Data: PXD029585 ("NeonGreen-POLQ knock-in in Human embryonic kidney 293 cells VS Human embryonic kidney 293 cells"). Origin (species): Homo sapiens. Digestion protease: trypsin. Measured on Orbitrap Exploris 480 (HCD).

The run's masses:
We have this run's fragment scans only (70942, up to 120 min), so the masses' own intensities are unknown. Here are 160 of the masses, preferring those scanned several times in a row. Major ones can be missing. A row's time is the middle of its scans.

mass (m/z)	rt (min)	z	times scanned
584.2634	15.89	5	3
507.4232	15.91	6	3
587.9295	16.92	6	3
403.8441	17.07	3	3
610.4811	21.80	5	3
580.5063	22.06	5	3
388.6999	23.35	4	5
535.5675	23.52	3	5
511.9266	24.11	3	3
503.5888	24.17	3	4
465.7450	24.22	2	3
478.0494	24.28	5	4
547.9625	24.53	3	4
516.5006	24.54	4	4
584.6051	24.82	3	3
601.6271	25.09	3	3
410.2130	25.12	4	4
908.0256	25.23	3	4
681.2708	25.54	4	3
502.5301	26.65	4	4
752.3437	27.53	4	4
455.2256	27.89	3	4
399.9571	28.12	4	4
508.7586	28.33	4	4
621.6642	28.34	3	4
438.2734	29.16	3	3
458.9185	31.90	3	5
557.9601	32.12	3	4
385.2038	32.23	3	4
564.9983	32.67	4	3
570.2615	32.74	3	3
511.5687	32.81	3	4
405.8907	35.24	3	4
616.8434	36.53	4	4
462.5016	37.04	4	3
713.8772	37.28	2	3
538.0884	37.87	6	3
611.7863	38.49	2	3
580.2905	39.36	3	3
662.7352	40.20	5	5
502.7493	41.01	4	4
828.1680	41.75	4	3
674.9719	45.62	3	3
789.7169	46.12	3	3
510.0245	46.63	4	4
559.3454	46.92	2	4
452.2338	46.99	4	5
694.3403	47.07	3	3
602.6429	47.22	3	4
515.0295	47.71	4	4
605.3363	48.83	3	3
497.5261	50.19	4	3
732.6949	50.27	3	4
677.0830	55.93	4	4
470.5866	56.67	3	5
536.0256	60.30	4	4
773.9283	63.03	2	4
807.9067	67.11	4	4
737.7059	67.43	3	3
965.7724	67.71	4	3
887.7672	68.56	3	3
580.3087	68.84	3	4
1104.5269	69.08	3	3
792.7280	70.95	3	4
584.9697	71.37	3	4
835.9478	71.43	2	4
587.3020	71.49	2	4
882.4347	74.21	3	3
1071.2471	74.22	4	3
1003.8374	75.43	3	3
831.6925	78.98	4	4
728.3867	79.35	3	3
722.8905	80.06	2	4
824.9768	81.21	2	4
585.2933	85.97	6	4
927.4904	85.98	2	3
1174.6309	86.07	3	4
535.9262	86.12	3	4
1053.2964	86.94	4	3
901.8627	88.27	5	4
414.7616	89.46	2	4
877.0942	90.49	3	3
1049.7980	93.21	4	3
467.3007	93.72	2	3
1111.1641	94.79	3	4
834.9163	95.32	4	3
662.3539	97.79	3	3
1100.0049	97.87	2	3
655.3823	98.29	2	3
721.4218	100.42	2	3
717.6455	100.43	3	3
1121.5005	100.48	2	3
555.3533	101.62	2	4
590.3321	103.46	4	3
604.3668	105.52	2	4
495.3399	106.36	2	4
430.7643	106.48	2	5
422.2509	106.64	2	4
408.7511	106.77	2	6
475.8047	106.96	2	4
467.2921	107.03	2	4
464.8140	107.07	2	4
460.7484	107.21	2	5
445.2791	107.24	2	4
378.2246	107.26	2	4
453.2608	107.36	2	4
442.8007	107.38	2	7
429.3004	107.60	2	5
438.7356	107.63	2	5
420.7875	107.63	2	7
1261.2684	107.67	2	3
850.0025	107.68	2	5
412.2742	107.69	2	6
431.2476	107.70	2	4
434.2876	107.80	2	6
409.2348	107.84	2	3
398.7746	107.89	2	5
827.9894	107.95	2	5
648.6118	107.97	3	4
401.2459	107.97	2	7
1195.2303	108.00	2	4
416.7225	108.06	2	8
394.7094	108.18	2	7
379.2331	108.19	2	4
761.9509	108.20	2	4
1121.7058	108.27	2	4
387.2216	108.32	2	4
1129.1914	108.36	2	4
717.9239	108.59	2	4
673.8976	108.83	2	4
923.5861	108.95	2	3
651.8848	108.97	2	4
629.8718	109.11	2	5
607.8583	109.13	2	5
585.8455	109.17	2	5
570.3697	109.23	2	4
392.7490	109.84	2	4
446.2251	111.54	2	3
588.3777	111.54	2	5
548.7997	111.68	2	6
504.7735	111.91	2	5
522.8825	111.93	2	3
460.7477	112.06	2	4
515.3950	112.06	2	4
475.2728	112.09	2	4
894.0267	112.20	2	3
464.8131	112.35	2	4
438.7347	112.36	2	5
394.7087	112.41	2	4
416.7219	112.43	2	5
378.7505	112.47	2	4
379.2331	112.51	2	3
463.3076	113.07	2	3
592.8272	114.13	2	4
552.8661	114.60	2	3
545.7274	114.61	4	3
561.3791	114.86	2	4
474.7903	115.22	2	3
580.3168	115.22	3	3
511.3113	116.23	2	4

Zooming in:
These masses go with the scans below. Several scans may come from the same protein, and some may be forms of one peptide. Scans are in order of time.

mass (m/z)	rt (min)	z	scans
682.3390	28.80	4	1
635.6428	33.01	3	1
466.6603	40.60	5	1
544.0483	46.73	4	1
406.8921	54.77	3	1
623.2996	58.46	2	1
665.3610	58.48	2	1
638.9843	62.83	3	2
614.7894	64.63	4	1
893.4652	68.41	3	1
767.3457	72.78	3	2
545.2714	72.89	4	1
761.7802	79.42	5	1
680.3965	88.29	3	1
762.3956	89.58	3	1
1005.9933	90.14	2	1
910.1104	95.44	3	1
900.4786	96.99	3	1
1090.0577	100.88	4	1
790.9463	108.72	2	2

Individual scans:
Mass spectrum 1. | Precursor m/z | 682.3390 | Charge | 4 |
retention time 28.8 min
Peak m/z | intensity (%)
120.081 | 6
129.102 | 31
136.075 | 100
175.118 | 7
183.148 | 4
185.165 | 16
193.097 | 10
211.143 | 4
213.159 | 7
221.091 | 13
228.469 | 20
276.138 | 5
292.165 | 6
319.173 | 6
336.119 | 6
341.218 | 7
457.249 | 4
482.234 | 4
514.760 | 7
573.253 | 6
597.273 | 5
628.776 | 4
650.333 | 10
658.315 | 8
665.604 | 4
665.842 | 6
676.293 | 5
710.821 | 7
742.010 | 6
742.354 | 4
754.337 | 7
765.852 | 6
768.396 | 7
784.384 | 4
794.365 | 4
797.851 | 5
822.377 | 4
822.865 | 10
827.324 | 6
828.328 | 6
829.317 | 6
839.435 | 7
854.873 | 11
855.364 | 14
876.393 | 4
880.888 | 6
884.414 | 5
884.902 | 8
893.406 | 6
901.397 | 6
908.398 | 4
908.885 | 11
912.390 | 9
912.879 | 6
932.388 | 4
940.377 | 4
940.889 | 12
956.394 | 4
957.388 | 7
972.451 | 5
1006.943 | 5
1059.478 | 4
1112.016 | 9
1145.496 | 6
Proposed sequence: VIYKPIVEKENNCHSAENNSNAPR
Confidence: 90%
Competing matches: none close
Source protein: N-acetyltransferase ESCO2 (ESCO2, Q56NI9)
Fragment ions:
136.075: imm. Y
175.118: y_1
185.165: a_2
213.159: b_2
457.249: y_4
658.315: y_6
784.384: y_21^3
901.397: y_8
972.451: y_9
1006.943: y_18^2
1059.478: y_10
1112.016: y_20^2

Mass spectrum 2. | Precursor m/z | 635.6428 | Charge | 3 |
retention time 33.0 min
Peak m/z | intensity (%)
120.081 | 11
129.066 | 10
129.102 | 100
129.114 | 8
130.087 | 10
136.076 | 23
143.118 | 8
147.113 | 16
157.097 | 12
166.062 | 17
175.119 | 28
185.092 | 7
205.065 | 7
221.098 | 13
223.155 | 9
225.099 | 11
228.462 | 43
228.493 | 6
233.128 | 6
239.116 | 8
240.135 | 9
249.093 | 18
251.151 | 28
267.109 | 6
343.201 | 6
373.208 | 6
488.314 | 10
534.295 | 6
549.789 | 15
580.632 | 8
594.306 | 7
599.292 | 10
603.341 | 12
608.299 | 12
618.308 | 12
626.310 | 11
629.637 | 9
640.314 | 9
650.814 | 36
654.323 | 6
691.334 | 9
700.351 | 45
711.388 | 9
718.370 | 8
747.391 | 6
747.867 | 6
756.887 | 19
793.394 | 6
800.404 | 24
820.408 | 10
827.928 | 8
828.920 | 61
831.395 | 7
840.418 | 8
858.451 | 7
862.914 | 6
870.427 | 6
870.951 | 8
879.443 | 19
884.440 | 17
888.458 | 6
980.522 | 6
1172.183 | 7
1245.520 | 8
Proposed sequence: M(+15.99)TGSLVSDRSHDDIVTR
Confidence: 99%
Competing matches: none close
Source protein: Histone acetyltransferase KAT5 (KAT5, Q92993)
Fragment ions:
129.114: imm. R
175.119: y_1
185.092: b_2-CH4SO
221.098: a_2
249.093: b_2
488.314: y_4
549.789: y_9^2
603.341: y_5
629.637: prec-H2O^3
650.814: y_11^2
691.334: y_12-H2O^2
700.351: y_12^2
718.370: y_6
756.887: y_13^2
800.404: y_14^2
820.408: y_15-NH3^2
828.920: y_15^2
870.427: y_16-H2O^2
879.443: y_16^2

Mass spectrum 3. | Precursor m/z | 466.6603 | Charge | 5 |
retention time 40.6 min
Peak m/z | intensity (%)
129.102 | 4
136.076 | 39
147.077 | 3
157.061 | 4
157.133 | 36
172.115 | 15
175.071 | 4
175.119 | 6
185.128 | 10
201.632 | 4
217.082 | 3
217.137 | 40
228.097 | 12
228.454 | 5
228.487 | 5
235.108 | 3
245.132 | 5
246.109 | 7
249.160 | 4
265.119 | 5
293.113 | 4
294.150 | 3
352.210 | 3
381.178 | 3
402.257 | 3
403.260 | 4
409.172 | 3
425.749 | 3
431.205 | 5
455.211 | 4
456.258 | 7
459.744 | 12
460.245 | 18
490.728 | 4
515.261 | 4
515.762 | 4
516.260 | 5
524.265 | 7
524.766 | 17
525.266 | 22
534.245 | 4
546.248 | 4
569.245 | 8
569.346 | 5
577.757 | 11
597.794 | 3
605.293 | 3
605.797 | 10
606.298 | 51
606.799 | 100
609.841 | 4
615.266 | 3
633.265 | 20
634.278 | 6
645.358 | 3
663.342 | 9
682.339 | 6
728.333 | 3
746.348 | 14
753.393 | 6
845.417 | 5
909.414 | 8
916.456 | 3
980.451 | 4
Proposed sequence: RGLELLAASEAPRDPPGQAKPR
Confidence: 90%
Competing matches: none close
Source protein: Active regulator of SIRT1 (RPS19BP1, Q86WX3)
Fragment ions:
175.119: y_1
425.749: y_8^2
456.258: b_4
569.346: b_5
609.841: y_11^2
645.358: y_12^2
753.393: y_14^2
Probably co-isolated: MLSSAYISDHM(+15.99)K (3+, m/z 466.88): b_2 245.132, y_2 294.150, y_3 431.205, y_5 633.265, y_6 746.348, y_7 909.414, y_8 980.451

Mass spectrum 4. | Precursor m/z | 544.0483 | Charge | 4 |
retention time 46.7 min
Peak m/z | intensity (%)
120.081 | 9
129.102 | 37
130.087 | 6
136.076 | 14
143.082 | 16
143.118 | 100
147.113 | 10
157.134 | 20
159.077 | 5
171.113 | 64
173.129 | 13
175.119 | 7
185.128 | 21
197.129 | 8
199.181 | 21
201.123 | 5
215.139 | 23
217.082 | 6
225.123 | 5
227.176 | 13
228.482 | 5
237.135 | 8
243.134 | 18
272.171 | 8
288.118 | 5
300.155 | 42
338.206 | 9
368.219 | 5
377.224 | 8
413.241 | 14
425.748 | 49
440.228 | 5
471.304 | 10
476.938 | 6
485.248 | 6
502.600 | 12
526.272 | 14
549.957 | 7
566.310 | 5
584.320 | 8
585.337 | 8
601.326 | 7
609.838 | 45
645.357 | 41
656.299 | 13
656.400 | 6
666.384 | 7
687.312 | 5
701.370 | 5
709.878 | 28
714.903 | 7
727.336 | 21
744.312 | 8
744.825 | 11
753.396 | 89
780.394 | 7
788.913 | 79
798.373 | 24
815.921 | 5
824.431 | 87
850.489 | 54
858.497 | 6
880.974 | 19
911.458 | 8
Compared with scan 3, the neutral mass is about 156.10 Da lighter. Shared peaks include scan 3's y_1, y_8^2, y_11^2, y_12^2 and y_14^2. Shifted by that mass: scan 3's b_4 to 300.155 (b_3 here), b_5 to 413.241 (b_4 here).
Proposed sequence: GLELLAASEAPRDPPGQAKPR
Confidence: 99%
Competing matches: none close
Source protein: Active regulator of SIRT1 (RPS19BP1, Q86WX3)
Fragment ions:
143.082: internal-AA
143.118: a_2
157.134: internal-LA-CO
159.077: internal-AS
171.113: b_2
175.119: y_1
185.128: internal-LA
199.181: internal-LL-CO
215.139: internal-LE-CO
217.082: internal-SE
225.123: internal-LE-H2O
227.176: internal-LL
243.134: internal-LE
272.171: y_2
288.118: internal-ASE
300.155: b_3
377.224: y_7^2
413.241: b_4
425.748: y_8^2
440.228: internal-APRD
471.304: y_4
502.600: y_14^3
526.272: y_15^3
549.957: y_16^3
601.326: y_11-NH3^2
609.838: y_11^2
645.357: y_12^2
701.370: y_13-NH3^2
709.878: y_13^2
753.396: y_14^2
780.394: y_15-NH3^2
788.913: y_15^2
815.921: y_16-NH3^2
824.431: y_16^2
850.489: y_8
880.974: y_17^2

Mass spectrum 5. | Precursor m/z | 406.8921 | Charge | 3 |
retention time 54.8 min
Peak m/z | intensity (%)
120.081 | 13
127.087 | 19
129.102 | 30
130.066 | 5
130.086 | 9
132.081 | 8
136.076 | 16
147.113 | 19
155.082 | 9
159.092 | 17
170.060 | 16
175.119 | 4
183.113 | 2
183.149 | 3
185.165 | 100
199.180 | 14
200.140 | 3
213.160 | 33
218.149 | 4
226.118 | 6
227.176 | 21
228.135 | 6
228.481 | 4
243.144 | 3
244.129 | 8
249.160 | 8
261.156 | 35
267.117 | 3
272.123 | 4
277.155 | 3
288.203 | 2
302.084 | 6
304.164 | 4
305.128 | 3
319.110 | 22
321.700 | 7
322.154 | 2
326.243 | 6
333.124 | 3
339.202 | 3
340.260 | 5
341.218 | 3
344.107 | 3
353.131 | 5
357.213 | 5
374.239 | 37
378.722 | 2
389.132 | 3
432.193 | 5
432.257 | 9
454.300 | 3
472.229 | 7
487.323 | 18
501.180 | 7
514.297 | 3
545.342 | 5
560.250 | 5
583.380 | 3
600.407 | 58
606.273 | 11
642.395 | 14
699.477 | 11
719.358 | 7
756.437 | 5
Proposed sequence: WYLNPLERK
Confidence: 99%
Competing matches: none close
Source protein: N-acetyltransferase ESCO2 (ESCO2, Q56NI9)
Fragment ions:
129.102: y_1-H2O
130.086: y_1-NH3
136.076: imm. Y
147.113: y_1
159.092: imm. W
321.700: y_5^2
322.154: a_2
378.722: y_6^2
432.257: y_3
545.342: y_4
560.250: b_4-NH3
642.395: y_5
756.437: y_6

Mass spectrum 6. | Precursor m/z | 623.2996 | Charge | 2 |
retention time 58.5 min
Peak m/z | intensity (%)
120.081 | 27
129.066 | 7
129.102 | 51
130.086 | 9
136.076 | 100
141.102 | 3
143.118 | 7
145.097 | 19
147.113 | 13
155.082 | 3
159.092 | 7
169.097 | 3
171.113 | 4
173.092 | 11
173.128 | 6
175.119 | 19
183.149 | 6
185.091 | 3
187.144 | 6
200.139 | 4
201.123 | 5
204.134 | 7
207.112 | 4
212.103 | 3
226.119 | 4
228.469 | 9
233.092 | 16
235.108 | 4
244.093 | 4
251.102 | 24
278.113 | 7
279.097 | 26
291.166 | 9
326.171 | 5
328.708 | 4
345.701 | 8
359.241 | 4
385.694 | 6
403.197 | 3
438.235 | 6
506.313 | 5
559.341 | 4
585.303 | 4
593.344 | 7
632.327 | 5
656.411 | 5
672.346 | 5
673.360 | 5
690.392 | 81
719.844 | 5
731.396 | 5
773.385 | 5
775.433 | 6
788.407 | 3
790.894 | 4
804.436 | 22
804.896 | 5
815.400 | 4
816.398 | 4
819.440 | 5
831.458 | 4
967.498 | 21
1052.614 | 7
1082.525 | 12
Proposed sequence: YDYNPSFAIR
Confidence: 99%
Competing matches: none close
Source protein: 5'-nucleotidase domain-containing protein 2 (NT5DC2, Q9H857)
Fragment ions:
120.081: imm. F
136.076: imm. Y
175.119: y_1
185.091: internal-PS
207.112: internal-SF-CO
212.103: internal-NP
235.108: internal-SF
251.102: a_2
278.113: internal-YN
279.097: b_2
345.701: y_6^2
359.241: y_3
403.197: internal-PSFA
506.313: y_4
593.344: y_5
673.360: y_6-NH3
690.392: y_6
804.436: y_7
967.498: y_8
1082.525: y_9

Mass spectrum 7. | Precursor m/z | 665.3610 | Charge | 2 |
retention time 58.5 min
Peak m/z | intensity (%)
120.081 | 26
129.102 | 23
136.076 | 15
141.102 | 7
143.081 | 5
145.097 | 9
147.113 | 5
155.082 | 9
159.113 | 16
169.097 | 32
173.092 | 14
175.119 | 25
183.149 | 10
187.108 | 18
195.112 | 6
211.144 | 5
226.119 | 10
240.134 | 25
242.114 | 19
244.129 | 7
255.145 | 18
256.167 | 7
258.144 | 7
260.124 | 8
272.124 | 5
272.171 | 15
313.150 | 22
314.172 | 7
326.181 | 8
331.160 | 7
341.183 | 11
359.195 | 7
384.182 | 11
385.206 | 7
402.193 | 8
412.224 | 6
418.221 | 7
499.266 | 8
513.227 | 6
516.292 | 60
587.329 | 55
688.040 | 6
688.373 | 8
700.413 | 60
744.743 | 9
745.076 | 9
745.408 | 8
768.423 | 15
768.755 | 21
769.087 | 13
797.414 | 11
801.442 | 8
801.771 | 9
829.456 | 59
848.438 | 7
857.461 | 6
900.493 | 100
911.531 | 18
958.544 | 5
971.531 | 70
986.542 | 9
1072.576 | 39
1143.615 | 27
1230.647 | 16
Proposed sequence: VSATAAELAPFPR
Confidence: 99%
Competing matches: none close
Source protein: Homeobox protein Hox-A10 (HOXA10, P31260)
Fragment ions:
120.081: imm. F
143.081: internal-AA
145.097: internal-AT-CO
155.082: internal-AT-H2O
159.113: a_2
169.097: b_2-H2O
173.092: internal-AT
175.119: y_1
187.108: b_2
226.119: internal-ATA-H2O
240.134: b_3-H2O
242.114: internal-SAT-H2O
244.129: internal-ATA
255.145: y_2-NH3
258.144: b_3
260.124: internal-SAT
272.124: internal-AAE
272.171: y_2
314.172: internal-AEL
331.160: internal-SATA
341.183: b_4-H2O
359.195: b_4
385.206: internal-AAEL
499.266: y_4-NH3
516.292: y_4
587.329: y_5
700.413: y_6
829.456: y_7
900.493: y_8
971.531: y_9
1072.576: y_10
1143.615: y_11
1230.647: y_12

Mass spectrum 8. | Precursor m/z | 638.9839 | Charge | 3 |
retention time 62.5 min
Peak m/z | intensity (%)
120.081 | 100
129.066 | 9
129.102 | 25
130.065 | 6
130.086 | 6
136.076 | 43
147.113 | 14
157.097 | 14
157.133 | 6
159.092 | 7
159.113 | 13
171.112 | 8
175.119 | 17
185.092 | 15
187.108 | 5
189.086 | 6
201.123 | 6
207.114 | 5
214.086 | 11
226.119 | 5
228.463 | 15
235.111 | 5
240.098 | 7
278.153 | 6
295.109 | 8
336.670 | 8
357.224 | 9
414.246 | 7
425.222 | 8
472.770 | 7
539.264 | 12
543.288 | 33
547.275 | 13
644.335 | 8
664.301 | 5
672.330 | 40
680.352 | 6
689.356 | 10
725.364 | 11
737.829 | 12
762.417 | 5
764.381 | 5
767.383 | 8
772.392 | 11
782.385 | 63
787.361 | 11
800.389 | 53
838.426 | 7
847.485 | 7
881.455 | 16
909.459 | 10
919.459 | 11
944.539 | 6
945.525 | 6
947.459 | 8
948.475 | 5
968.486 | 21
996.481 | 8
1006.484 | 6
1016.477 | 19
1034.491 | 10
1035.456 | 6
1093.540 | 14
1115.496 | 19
Proposed sequence: RSLGEEQFSVGSVNFMK
Confidence: 99%
Competing matches: none close
Source protein: N-acetyltransferase ESCO2 (ESCO2, Q56NI9)
Fragment ions:
120.081: imm. F
129.102: y_1-H2O
130.086: y_1-NH3
147.113: y_1
157.097: internal-VG
159.113: internal-SV-CO
171.112: internal-LG
187.108: internal-SV
201.123: internal-SL
278.153: y_2
336.670: b_6^2
357.224: b_3
414.246: b_4
425.222: y_3
539.264: y_4
543.288: b_5
644.335: a_6
672.330: b_6
725.364: y_6
764.381: y_7-H2O
772.392: a_7
782.385: y_7
800.389: b_7
881.455: y_8
919.459: a_8
947.459: b_8
968.486: y_9
1016.477: b_9-H2O
1034.491: b_9

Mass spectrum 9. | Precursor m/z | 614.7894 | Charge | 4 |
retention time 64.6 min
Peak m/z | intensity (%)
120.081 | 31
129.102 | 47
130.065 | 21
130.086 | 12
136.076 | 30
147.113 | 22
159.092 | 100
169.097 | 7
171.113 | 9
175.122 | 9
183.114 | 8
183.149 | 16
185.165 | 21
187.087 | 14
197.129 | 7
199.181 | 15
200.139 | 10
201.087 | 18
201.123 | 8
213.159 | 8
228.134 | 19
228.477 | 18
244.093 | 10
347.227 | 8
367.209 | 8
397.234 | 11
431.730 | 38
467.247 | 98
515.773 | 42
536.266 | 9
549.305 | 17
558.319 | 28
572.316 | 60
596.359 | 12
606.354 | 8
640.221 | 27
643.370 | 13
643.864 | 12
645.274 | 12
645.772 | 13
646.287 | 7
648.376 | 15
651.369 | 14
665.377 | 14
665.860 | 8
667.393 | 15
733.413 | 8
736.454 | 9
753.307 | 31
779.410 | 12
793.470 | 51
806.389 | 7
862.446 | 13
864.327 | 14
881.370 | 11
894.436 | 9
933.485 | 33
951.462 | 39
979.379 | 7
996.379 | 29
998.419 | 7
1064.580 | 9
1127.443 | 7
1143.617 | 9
Proposed sequence: RTPLQHEAPLWMDQLCT(-18.01)GCM(+15.99)K
Confidence: 80%
Competing matches: something unlisted, 20%
Source protein: 5'-nucleotidase domain-containing protein 2 (NT5DC2, Q9H857), if the peptide is right
Fragment ions:
129.102: y_1-H2O
130.086: y_1-NH3
147.113: y_1
159.092: imm. W
169.097: internal-AP
201.087: internal-EA
244.093: internal-DQ
367.209: b_6^2
431.730: b_7^2
467.247: b_8^2
515.773: b_9^2
572.316: b_10^2
596.359: b_5
640.221: y_6
733.413: b_6
753.307: y_7
862.446: b_7
864.327: y_8-NH3
881.370: y_8
933.485: b_8
951.462: b_16-H2O^2
979.379: y_9-NH3
996.379: y_9
1127.443: y_10
1143.617: b_10

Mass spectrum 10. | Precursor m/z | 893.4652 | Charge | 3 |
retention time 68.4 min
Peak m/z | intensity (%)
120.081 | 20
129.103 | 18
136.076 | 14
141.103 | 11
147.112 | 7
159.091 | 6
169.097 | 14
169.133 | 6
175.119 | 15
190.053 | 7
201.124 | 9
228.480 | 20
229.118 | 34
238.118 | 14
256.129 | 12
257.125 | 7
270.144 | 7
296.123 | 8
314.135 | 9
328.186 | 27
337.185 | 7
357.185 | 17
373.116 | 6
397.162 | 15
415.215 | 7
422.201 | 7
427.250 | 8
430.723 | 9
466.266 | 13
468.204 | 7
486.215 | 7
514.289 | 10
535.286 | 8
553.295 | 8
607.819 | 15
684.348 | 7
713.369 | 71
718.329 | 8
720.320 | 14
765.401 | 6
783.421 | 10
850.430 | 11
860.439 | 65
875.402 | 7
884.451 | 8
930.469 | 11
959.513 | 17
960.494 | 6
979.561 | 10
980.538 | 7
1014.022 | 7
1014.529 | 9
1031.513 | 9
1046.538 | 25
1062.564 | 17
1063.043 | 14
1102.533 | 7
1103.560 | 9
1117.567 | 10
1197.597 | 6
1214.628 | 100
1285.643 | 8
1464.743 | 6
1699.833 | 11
Proposed sequence: VEVVSPATPVPSETAPASVFPQNGAAR
Confidence: 99%
Competing matches: none close
Source protein: Histone acetyltransferase KAT5 (KAT5, Q92993)
Fragment ions:
120.081: imm. F
141.103: internal-PA-CO
169.097: internal-PA
175.119: y_1
201.124: a_2
229.118: b_2
238.118: internal-SPA-H2O
256.129: internal-SPA
270.144: internal-PAT
296.123: internal-PSE-H2O
314.135: internal-PSE
328.186: b_3
357.185: y_7^2
415.215: internal-EVVS
427.250: b_4
430.723: y_8^2
466.266: internal-PATPV
486.215: internal-PSETA
514.289: b_5
607.819: y_12^2
713.369: y_7
765.401: b_8-H2O
783.421: b_8
850.430: y_17^2
860.439: y_8
959.513: y_9
979.561: b_10
1046.538: y_10
1117.567: y_11
1197.597: y_12-NH3
1214.628: y_12
1285.643: y_13
1464.743: b_15
1699.833: y_17

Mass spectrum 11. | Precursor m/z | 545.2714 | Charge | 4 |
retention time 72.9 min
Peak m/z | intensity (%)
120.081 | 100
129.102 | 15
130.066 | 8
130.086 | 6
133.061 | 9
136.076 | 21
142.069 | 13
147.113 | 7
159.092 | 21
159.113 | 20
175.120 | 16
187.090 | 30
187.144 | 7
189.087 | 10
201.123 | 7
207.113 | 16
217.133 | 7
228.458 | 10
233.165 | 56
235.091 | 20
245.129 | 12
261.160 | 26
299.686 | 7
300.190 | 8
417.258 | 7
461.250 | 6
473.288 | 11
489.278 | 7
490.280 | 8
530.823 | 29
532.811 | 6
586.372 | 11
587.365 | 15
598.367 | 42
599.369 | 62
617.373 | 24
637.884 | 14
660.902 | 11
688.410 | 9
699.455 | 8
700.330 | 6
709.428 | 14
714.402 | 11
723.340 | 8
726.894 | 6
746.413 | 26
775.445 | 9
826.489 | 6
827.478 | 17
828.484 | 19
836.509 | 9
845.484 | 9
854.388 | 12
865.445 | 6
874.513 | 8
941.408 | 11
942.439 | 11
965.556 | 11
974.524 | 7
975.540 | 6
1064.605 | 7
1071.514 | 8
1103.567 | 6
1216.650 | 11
Proposed sequence: MMSVYNHVLEEVESLNRK
Confidence: 99%
Competing matches: none close
Source protein: Integrator complex subunit 7 (INTS7, Q9NVH2)
Fragment ions:
129.102: y_1-H2O
130.086: y_1-NH3
136.076: imm. Y
147.113: y_1
235.091: a_2
417.258: y_3
617.373: y_5
726.894: y_12^2
746.413: y_6
827.478: y_7-H2O
845.484: y_7
865.445: y_14^2
974.524: y_8
1103.567: y_9
1216.650: y_10

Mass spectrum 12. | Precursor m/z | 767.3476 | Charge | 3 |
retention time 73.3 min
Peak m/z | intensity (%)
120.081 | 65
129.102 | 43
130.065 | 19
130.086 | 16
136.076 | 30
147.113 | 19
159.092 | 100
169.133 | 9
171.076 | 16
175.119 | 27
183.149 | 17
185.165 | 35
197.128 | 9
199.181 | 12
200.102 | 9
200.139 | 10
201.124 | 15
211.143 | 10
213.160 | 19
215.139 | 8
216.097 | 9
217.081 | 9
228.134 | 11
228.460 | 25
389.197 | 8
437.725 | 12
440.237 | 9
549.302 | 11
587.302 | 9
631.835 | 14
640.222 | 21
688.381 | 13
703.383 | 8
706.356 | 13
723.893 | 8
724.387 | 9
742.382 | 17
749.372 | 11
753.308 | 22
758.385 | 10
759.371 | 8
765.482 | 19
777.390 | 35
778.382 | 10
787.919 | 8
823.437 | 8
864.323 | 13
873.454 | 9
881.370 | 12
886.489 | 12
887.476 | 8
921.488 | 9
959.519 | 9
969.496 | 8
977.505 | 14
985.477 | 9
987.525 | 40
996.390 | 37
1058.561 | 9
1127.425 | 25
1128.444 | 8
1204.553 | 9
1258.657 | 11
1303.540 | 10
Proposed sequence: TPLQHEAPLWMDQLCT(-18.01)GCM(+15.99)K
Confidence: 85%
Competing matches: something unlisted, 15%
Source protein: 5'-nucleotidase domain-containing protein 2 (NT5DC2, Q9H857)
Fragment ions:
129.102: y_1-H2O
130.086: y_1-NH3
147.113: y_1
159.092: imm. W
389.197: b_7^2
437.725: b_8^2
587.302: b_10^2
640.222: y_6
706.356: b_6
753.308: y_7
759.371: b_7-H2O
777.390: b_7
881.370: y_8
987.525: b_9
996.390: y_9
1127.425: y_10

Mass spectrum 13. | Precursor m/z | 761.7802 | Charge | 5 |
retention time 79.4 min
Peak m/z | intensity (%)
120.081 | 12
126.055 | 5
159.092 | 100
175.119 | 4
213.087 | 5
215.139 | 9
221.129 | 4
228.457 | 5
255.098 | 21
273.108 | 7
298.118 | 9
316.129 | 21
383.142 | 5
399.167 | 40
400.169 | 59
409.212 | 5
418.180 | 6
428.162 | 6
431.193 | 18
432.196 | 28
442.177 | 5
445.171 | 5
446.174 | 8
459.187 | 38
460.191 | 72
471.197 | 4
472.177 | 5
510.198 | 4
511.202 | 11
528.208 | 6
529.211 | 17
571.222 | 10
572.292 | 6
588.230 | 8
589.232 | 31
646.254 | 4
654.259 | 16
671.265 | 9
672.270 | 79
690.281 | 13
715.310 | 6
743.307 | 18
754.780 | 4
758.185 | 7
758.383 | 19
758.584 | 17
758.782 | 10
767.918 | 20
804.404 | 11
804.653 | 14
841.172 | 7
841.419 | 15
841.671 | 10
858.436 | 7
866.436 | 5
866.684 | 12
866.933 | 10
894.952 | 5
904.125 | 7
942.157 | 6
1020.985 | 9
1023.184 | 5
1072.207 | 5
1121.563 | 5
Proposed sequence: QTLTFFDELHNVGRDHGTSDFRESLVSLVQNSR
Confidence: 60%
Competing matches: something unlisted, 40%
Source protein: Protein MIS12 homolog (MIS12, Q9H081), if the peptide is right
Fragment ions:
120.081: imm. F
175.119: y_1
213.087: b_2-NH3
758.185: prec-H2O^5
758.383: prec-NH3^5
758.584: prec-NH3^5 13C
758.782: prec-NH3^5 13C2
767.918: y_13^2
858.436: y_23^3
904.125: y_24^3
1023.184: y_27^3
1072.207: y_28^3

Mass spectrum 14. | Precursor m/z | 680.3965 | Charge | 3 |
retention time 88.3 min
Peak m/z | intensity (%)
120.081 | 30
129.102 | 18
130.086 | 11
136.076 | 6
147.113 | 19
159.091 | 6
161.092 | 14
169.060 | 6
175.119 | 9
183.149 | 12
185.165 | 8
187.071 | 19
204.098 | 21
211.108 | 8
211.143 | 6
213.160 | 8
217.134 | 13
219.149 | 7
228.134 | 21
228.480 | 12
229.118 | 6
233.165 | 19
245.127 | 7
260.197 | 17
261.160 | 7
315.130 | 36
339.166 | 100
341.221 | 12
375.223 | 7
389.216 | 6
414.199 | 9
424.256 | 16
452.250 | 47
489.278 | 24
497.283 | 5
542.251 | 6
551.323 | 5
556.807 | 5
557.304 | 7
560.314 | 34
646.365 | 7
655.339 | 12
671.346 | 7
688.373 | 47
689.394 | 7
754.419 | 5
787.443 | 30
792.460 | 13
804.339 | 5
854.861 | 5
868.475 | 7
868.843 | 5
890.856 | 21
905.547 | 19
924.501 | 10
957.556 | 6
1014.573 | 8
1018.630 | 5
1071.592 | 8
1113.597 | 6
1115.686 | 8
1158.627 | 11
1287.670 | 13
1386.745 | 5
Proposed sequence: LFQKYPFPILINSAFLK
Confidence: 99%
Competing matches: none close
Source protein: Integrator complex subunit 7 (INTS7, Q9NVH2)
Fragment ions:
120.081: imm. F
129.102: y_1-H2O
130.086: y_1-NH3
136.076: imm. Y
147.113: y_1
233.165: a_2
260.197: y_2
261.160: b_2
389.216: b_3
792.460: y_7
905.547: y_8
924.501: b_7
1018.630: y_9
1115.686: y_10

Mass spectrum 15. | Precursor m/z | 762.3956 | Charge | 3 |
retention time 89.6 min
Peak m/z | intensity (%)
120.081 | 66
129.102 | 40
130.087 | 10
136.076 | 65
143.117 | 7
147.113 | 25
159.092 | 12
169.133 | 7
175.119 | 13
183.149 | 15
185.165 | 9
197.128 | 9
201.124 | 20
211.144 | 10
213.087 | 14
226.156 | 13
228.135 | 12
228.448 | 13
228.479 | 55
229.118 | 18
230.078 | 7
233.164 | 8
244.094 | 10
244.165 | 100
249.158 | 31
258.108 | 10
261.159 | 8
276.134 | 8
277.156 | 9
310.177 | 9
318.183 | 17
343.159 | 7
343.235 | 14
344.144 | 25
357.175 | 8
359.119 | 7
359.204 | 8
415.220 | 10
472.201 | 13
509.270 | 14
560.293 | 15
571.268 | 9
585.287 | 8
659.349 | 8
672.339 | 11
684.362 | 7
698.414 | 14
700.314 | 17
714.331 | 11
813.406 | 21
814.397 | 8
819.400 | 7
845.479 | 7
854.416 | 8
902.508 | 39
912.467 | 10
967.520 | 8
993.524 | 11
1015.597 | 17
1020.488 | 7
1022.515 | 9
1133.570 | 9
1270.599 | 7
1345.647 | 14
Proposed sequence: VEDVQELVDNELGFQQVVPK
Confidence: 99%
Competing matches: none close
Source protein: N-acetyltransferase ESCO2 (ESCO2, Q56NI9)
Fragment ions:
120.081: imm. F
129.102: y_1-H2O
130.087: y_1-NH3
147.113: y_1
169.133: internal-VP-CO
197.128: internal-VP
201.124: a_2
226.156: y_2-H2O
228.135: internal-VQ
229.118: b_2
230.078: internal-DN
244.094: internal-NE
244.165: y_2
258.108: internal-QE
276.134: internal-FQ
318.183: internal-LGF
343.159: internal-DVQ
343.235: y_3
344.144: b_3
357.175: internal-VQE
359.119: internal-DNE
472.201: internal-EDVQ
571.268: b_5
698.414: y_6
700.314: b_6
813.406: b_7
845.479: y_7
902.508: y_8
912.467: b_8
1015.597: y_9

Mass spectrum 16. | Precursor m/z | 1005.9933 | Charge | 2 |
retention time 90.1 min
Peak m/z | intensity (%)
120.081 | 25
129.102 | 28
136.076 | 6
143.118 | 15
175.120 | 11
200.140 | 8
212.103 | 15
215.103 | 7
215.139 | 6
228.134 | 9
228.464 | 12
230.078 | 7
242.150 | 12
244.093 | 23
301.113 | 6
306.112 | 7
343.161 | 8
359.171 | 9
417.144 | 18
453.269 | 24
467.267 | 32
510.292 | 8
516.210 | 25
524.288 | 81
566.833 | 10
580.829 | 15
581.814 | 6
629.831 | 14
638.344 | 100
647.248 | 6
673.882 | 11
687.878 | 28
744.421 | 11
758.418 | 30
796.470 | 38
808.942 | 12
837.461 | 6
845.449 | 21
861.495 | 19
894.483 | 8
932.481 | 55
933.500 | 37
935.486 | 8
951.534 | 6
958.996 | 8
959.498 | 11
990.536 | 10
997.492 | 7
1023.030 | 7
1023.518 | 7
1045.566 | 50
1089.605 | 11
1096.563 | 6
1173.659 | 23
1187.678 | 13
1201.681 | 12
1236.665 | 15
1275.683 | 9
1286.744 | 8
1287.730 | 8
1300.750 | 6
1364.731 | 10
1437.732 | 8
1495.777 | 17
Proposed sequence: (+42.01)-MDQVMQFVEPSRQFVK
Confidence: 90%
Competing matches: none close
Source protein: Protein transport protein Sec61 subunit gamma (SEC61G, P60059)
Fragment ions:
120.081: imm. F
129.102: y_1-H2O
417.144: b_3
516.210: b_4
647.248: b_5
861.495: y_7
990.536: y_8
997.492: prec-NH3^2
1089.605: y_9
1236.665: y_10
1364.731: y_11
1495.777: y_12

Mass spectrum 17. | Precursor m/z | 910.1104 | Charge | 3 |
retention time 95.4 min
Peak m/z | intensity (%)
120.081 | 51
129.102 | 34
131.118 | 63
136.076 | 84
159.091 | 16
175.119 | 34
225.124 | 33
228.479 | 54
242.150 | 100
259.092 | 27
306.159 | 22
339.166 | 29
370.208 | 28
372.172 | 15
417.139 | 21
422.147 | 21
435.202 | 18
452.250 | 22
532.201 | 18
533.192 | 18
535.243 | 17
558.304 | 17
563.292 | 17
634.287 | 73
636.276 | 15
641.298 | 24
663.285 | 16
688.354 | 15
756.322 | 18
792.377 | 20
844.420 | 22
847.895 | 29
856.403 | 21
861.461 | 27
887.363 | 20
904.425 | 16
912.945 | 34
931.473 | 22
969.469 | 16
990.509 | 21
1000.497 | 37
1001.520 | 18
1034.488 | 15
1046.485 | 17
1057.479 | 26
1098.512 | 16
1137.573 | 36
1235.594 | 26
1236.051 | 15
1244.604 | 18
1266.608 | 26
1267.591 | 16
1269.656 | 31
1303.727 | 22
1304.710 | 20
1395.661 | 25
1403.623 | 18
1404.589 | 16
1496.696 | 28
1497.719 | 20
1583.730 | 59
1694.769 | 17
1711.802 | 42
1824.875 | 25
Proposed sequence: LQQYEEIIQSTEEFENALKEMR
Confidence: 99%
Competing matches: none close
Source protein: Centromere/kinetochore protein zw10 homolog (ZW10, O43264)
Fragment ions:
120.081: imm. F
136.076: imm. Y
175.119: y_1
225.124: b_2-NH3
242.150: b_2
259.092: internal-EE
306.159: y_2
370.208: b_3
435.202: y_3
535.243: internal-YEEI
563.292: y_4
792.377: y_13^2
844.420: y_7-NH3
847.895: y_14-NH3^2
856.403: y_14^2
861.461: y_7
904.425: b_7
912.945: y_15^2
969.469: y_16^2
990.509: y_8
1000.497: b_8-NH3
1098.512: y_18^2
1137.573: y_9
1235.594: y_20-NH3^2
1266.608: y_10
1395.661: y_11
1496.696: y_12
1583.730: y_13
1694.769: y_14-NH3
1711.802: y_14
1824.875: y_15

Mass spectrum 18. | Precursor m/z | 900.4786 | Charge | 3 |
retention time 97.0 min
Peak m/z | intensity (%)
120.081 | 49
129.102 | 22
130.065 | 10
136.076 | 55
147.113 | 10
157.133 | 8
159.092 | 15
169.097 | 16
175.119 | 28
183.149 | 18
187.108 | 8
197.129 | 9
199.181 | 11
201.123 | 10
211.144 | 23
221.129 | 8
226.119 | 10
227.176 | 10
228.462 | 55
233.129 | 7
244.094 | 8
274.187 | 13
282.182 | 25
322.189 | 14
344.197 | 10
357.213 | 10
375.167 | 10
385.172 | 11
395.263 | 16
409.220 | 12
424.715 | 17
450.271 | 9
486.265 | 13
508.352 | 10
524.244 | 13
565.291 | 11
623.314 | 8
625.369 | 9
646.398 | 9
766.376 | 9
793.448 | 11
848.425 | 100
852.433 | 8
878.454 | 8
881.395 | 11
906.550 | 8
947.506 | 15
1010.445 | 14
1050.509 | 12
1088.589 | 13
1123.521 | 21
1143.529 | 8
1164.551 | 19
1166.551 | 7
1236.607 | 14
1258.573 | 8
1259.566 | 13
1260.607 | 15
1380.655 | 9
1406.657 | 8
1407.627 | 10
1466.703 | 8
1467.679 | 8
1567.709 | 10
Proposed sequence: LLPLAPAPVFITSSQNCVPQVDFSR
Confidence: 90%
Competing matches: none close
Source protein: Krueppel-like factor 11 (KLF11, O14901)
Fragment ions:
120.081: imm. F
175.119: y_1
199.181: a_2
227.176: b_2
282.182: internal-PLA
344.197: internal-PVF
395.263: internal-LPLA
409.220: y_3
424.715: y_7^2
450.271: internal-PLAPA
508.352: b_5
524.244: y_4
623.314: y_5
625.369: internal-PAPVFI
848.425: y_7
947.506: y_8
1050.509: y_9
1164.551: y_10
1567.709: y_14

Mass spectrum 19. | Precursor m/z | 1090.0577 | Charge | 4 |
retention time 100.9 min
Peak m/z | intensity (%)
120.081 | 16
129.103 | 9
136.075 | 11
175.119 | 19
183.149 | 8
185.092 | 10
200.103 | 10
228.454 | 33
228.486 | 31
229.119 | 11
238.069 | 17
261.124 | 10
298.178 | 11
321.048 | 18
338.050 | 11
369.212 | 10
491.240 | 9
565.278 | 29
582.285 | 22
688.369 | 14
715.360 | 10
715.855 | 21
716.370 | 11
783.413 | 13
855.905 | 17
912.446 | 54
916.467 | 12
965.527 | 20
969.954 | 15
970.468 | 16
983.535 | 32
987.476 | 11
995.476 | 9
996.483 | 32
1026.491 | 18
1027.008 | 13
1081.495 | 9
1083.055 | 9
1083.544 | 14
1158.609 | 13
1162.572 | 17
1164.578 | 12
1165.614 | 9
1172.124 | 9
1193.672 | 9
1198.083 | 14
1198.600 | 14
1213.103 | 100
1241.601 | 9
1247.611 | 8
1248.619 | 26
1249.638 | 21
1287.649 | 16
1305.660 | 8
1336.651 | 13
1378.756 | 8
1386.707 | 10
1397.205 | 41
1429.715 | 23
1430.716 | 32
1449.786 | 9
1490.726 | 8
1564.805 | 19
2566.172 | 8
Proposed sequence: FGLGSLAHSIPLGQADPSLAPYIIDLPSWTQFRQDTGTMR
Confidence: 90%
Competing matches: none close
Source protein: Probable E3 ubiquitin-protein ligase DTX2 (DTX2, Q86UW9)
Fragment ions:
120.081: imm. F
136.075: imm. Y
175.119: y_1
185.092: internal-PS
200.103: internal-QA
229.119: internal-ID
261.124: internal-PY
298.178: internal-SIP
369.212: internal-PSLA
565.278: y_5
582.285: internal-PLGQAD
783.413: b_8
855.905: y_14^2
912.446: y_15^2
965.527: b_10-H2O
969.954: y_16^2
983.535: b_10
1026.491: y_17^2
1083.055: y_18^2
1164.578: y_19^2
1193.672: b_12
1213.103: y_20^2
1248.619: y_21^2
1378.756: b_14
1397.205: y_24^2
1449.786: b_15
1564.805: b_16

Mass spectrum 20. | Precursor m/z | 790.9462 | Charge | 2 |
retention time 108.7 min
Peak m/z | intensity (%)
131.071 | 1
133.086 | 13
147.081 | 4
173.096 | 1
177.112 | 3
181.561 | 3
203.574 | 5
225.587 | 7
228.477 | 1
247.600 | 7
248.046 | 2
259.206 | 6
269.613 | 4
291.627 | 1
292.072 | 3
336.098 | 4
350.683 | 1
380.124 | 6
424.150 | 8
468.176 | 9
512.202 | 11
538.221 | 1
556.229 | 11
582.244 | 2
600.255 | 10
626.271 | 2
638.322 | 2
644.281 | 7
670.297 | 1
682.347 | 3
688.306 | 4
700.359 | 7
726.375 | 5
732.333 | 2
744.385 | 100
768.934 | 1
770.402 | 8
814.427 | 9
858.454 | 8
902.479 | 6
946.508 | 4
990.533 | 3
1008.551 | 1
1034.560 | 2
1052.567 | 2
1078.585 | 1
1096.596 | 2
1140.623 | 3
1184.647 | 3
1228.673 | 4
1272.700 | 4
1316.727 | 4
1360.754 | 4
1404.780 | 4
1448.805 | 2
Proposed sequence: no confident match

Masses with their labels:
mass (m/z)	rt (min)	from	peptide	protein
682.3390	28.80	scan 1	VIYKPIVEKENNCHSAENNSNAPR	ESCO2
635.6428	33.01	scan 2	M(+15.99)TGSLVSDRSHDDIVTR	KAT5
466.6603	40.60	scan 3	RGLELLAASEAPRDPPGQAKPR	RPS19BP1
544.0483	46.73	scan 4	GLELLAASEAPRDPPGQAKPR	RPS19BP1
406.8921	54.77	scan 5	WYLNPLERK	ESCO2
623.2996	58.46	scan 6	YDYNPSFAIR	NT5DC2
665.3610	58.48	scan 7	VSATAAELAPFPR	HOXA10
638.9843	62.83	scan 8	RSLGEEQFSVGSVNFMK	ESCO2
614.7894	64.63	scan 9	RTPLQHEAPLWMDQLCT(-18.01)GCM(+15.99)K (uncertain)	NT5DC2, if the peptide is right
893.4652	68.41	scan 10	VEVVSPATPVPSETAPASVFPQNGAAR	KAT5
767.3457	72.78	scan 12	TPLQHEAPLWMDQLCT(-18.01)GCM(+15.99)K	NT5DC2
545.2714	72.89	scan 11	MMSVYNHVLEEVESLNRK	INTS7
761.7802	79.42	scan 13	QTLTFFDELHNVGRDHGTSDFRESLVSLVQNSR (uncertain)	MIS12, if the peptide is right
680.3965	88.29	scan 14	LFQKYPFPILINSAFLK	INTS7
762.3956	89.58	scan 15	VEDVQELVDNELGFQQVVPK	ESCO2
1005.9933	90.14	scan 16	(+42.01)-MDQVMQFVEPSRQFVK	SEC61G
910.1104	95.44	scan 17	LQQYEEIIQSTEEFENALKEMR	ZW10
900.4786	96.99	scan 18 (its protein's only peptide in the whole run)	LLPLAPAPVFITSSQNCVPQVDFSR	KLF11 (rests on one peptide)
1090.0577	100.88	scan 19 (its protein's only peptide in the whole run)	FGLGSLAHSIPLGQADPSLAPYIIDLPSWTQFRQDTGTMR	DTX2 (rests on one peptide)
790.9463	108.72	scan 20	unknown	-

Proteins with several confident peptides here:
- Scans 1, 5, 8 and 15: 4 peptides of N-acetyltransferase ESCO2 (ESCO2, Q56NI9). These scans cover residues 92-100, 170-193, 338-354 and 452-471 of its 601 residues.
- Scans 2 and 10: 2 peptides of Histone acetyltransferase KAT5 (KAT5, Q92993). These scans cover residues 151-177 and 212-228 of its 513 residues.
- Scans 3 and 4: 2 peptides of Active regulator of SIRT1 (RPS19BP1, Q86WX3). These scans cover residues 8-29 of its 136 residues.
- Scans 6 and 12: 2 peptides of 5'-nucleotidase domain-containing protein 2 (NT5DC2, Q9H857). These scans cover residues 110-119 and 490-509 of its 520 residues. Scan 9 may belong here too.
- Scans 11 and 14: 2 peptides of Integrator complex subunit 7 (INTS7, Q9NVH2). These scans cover residues 51-67 and 748-765 of its 962 residues.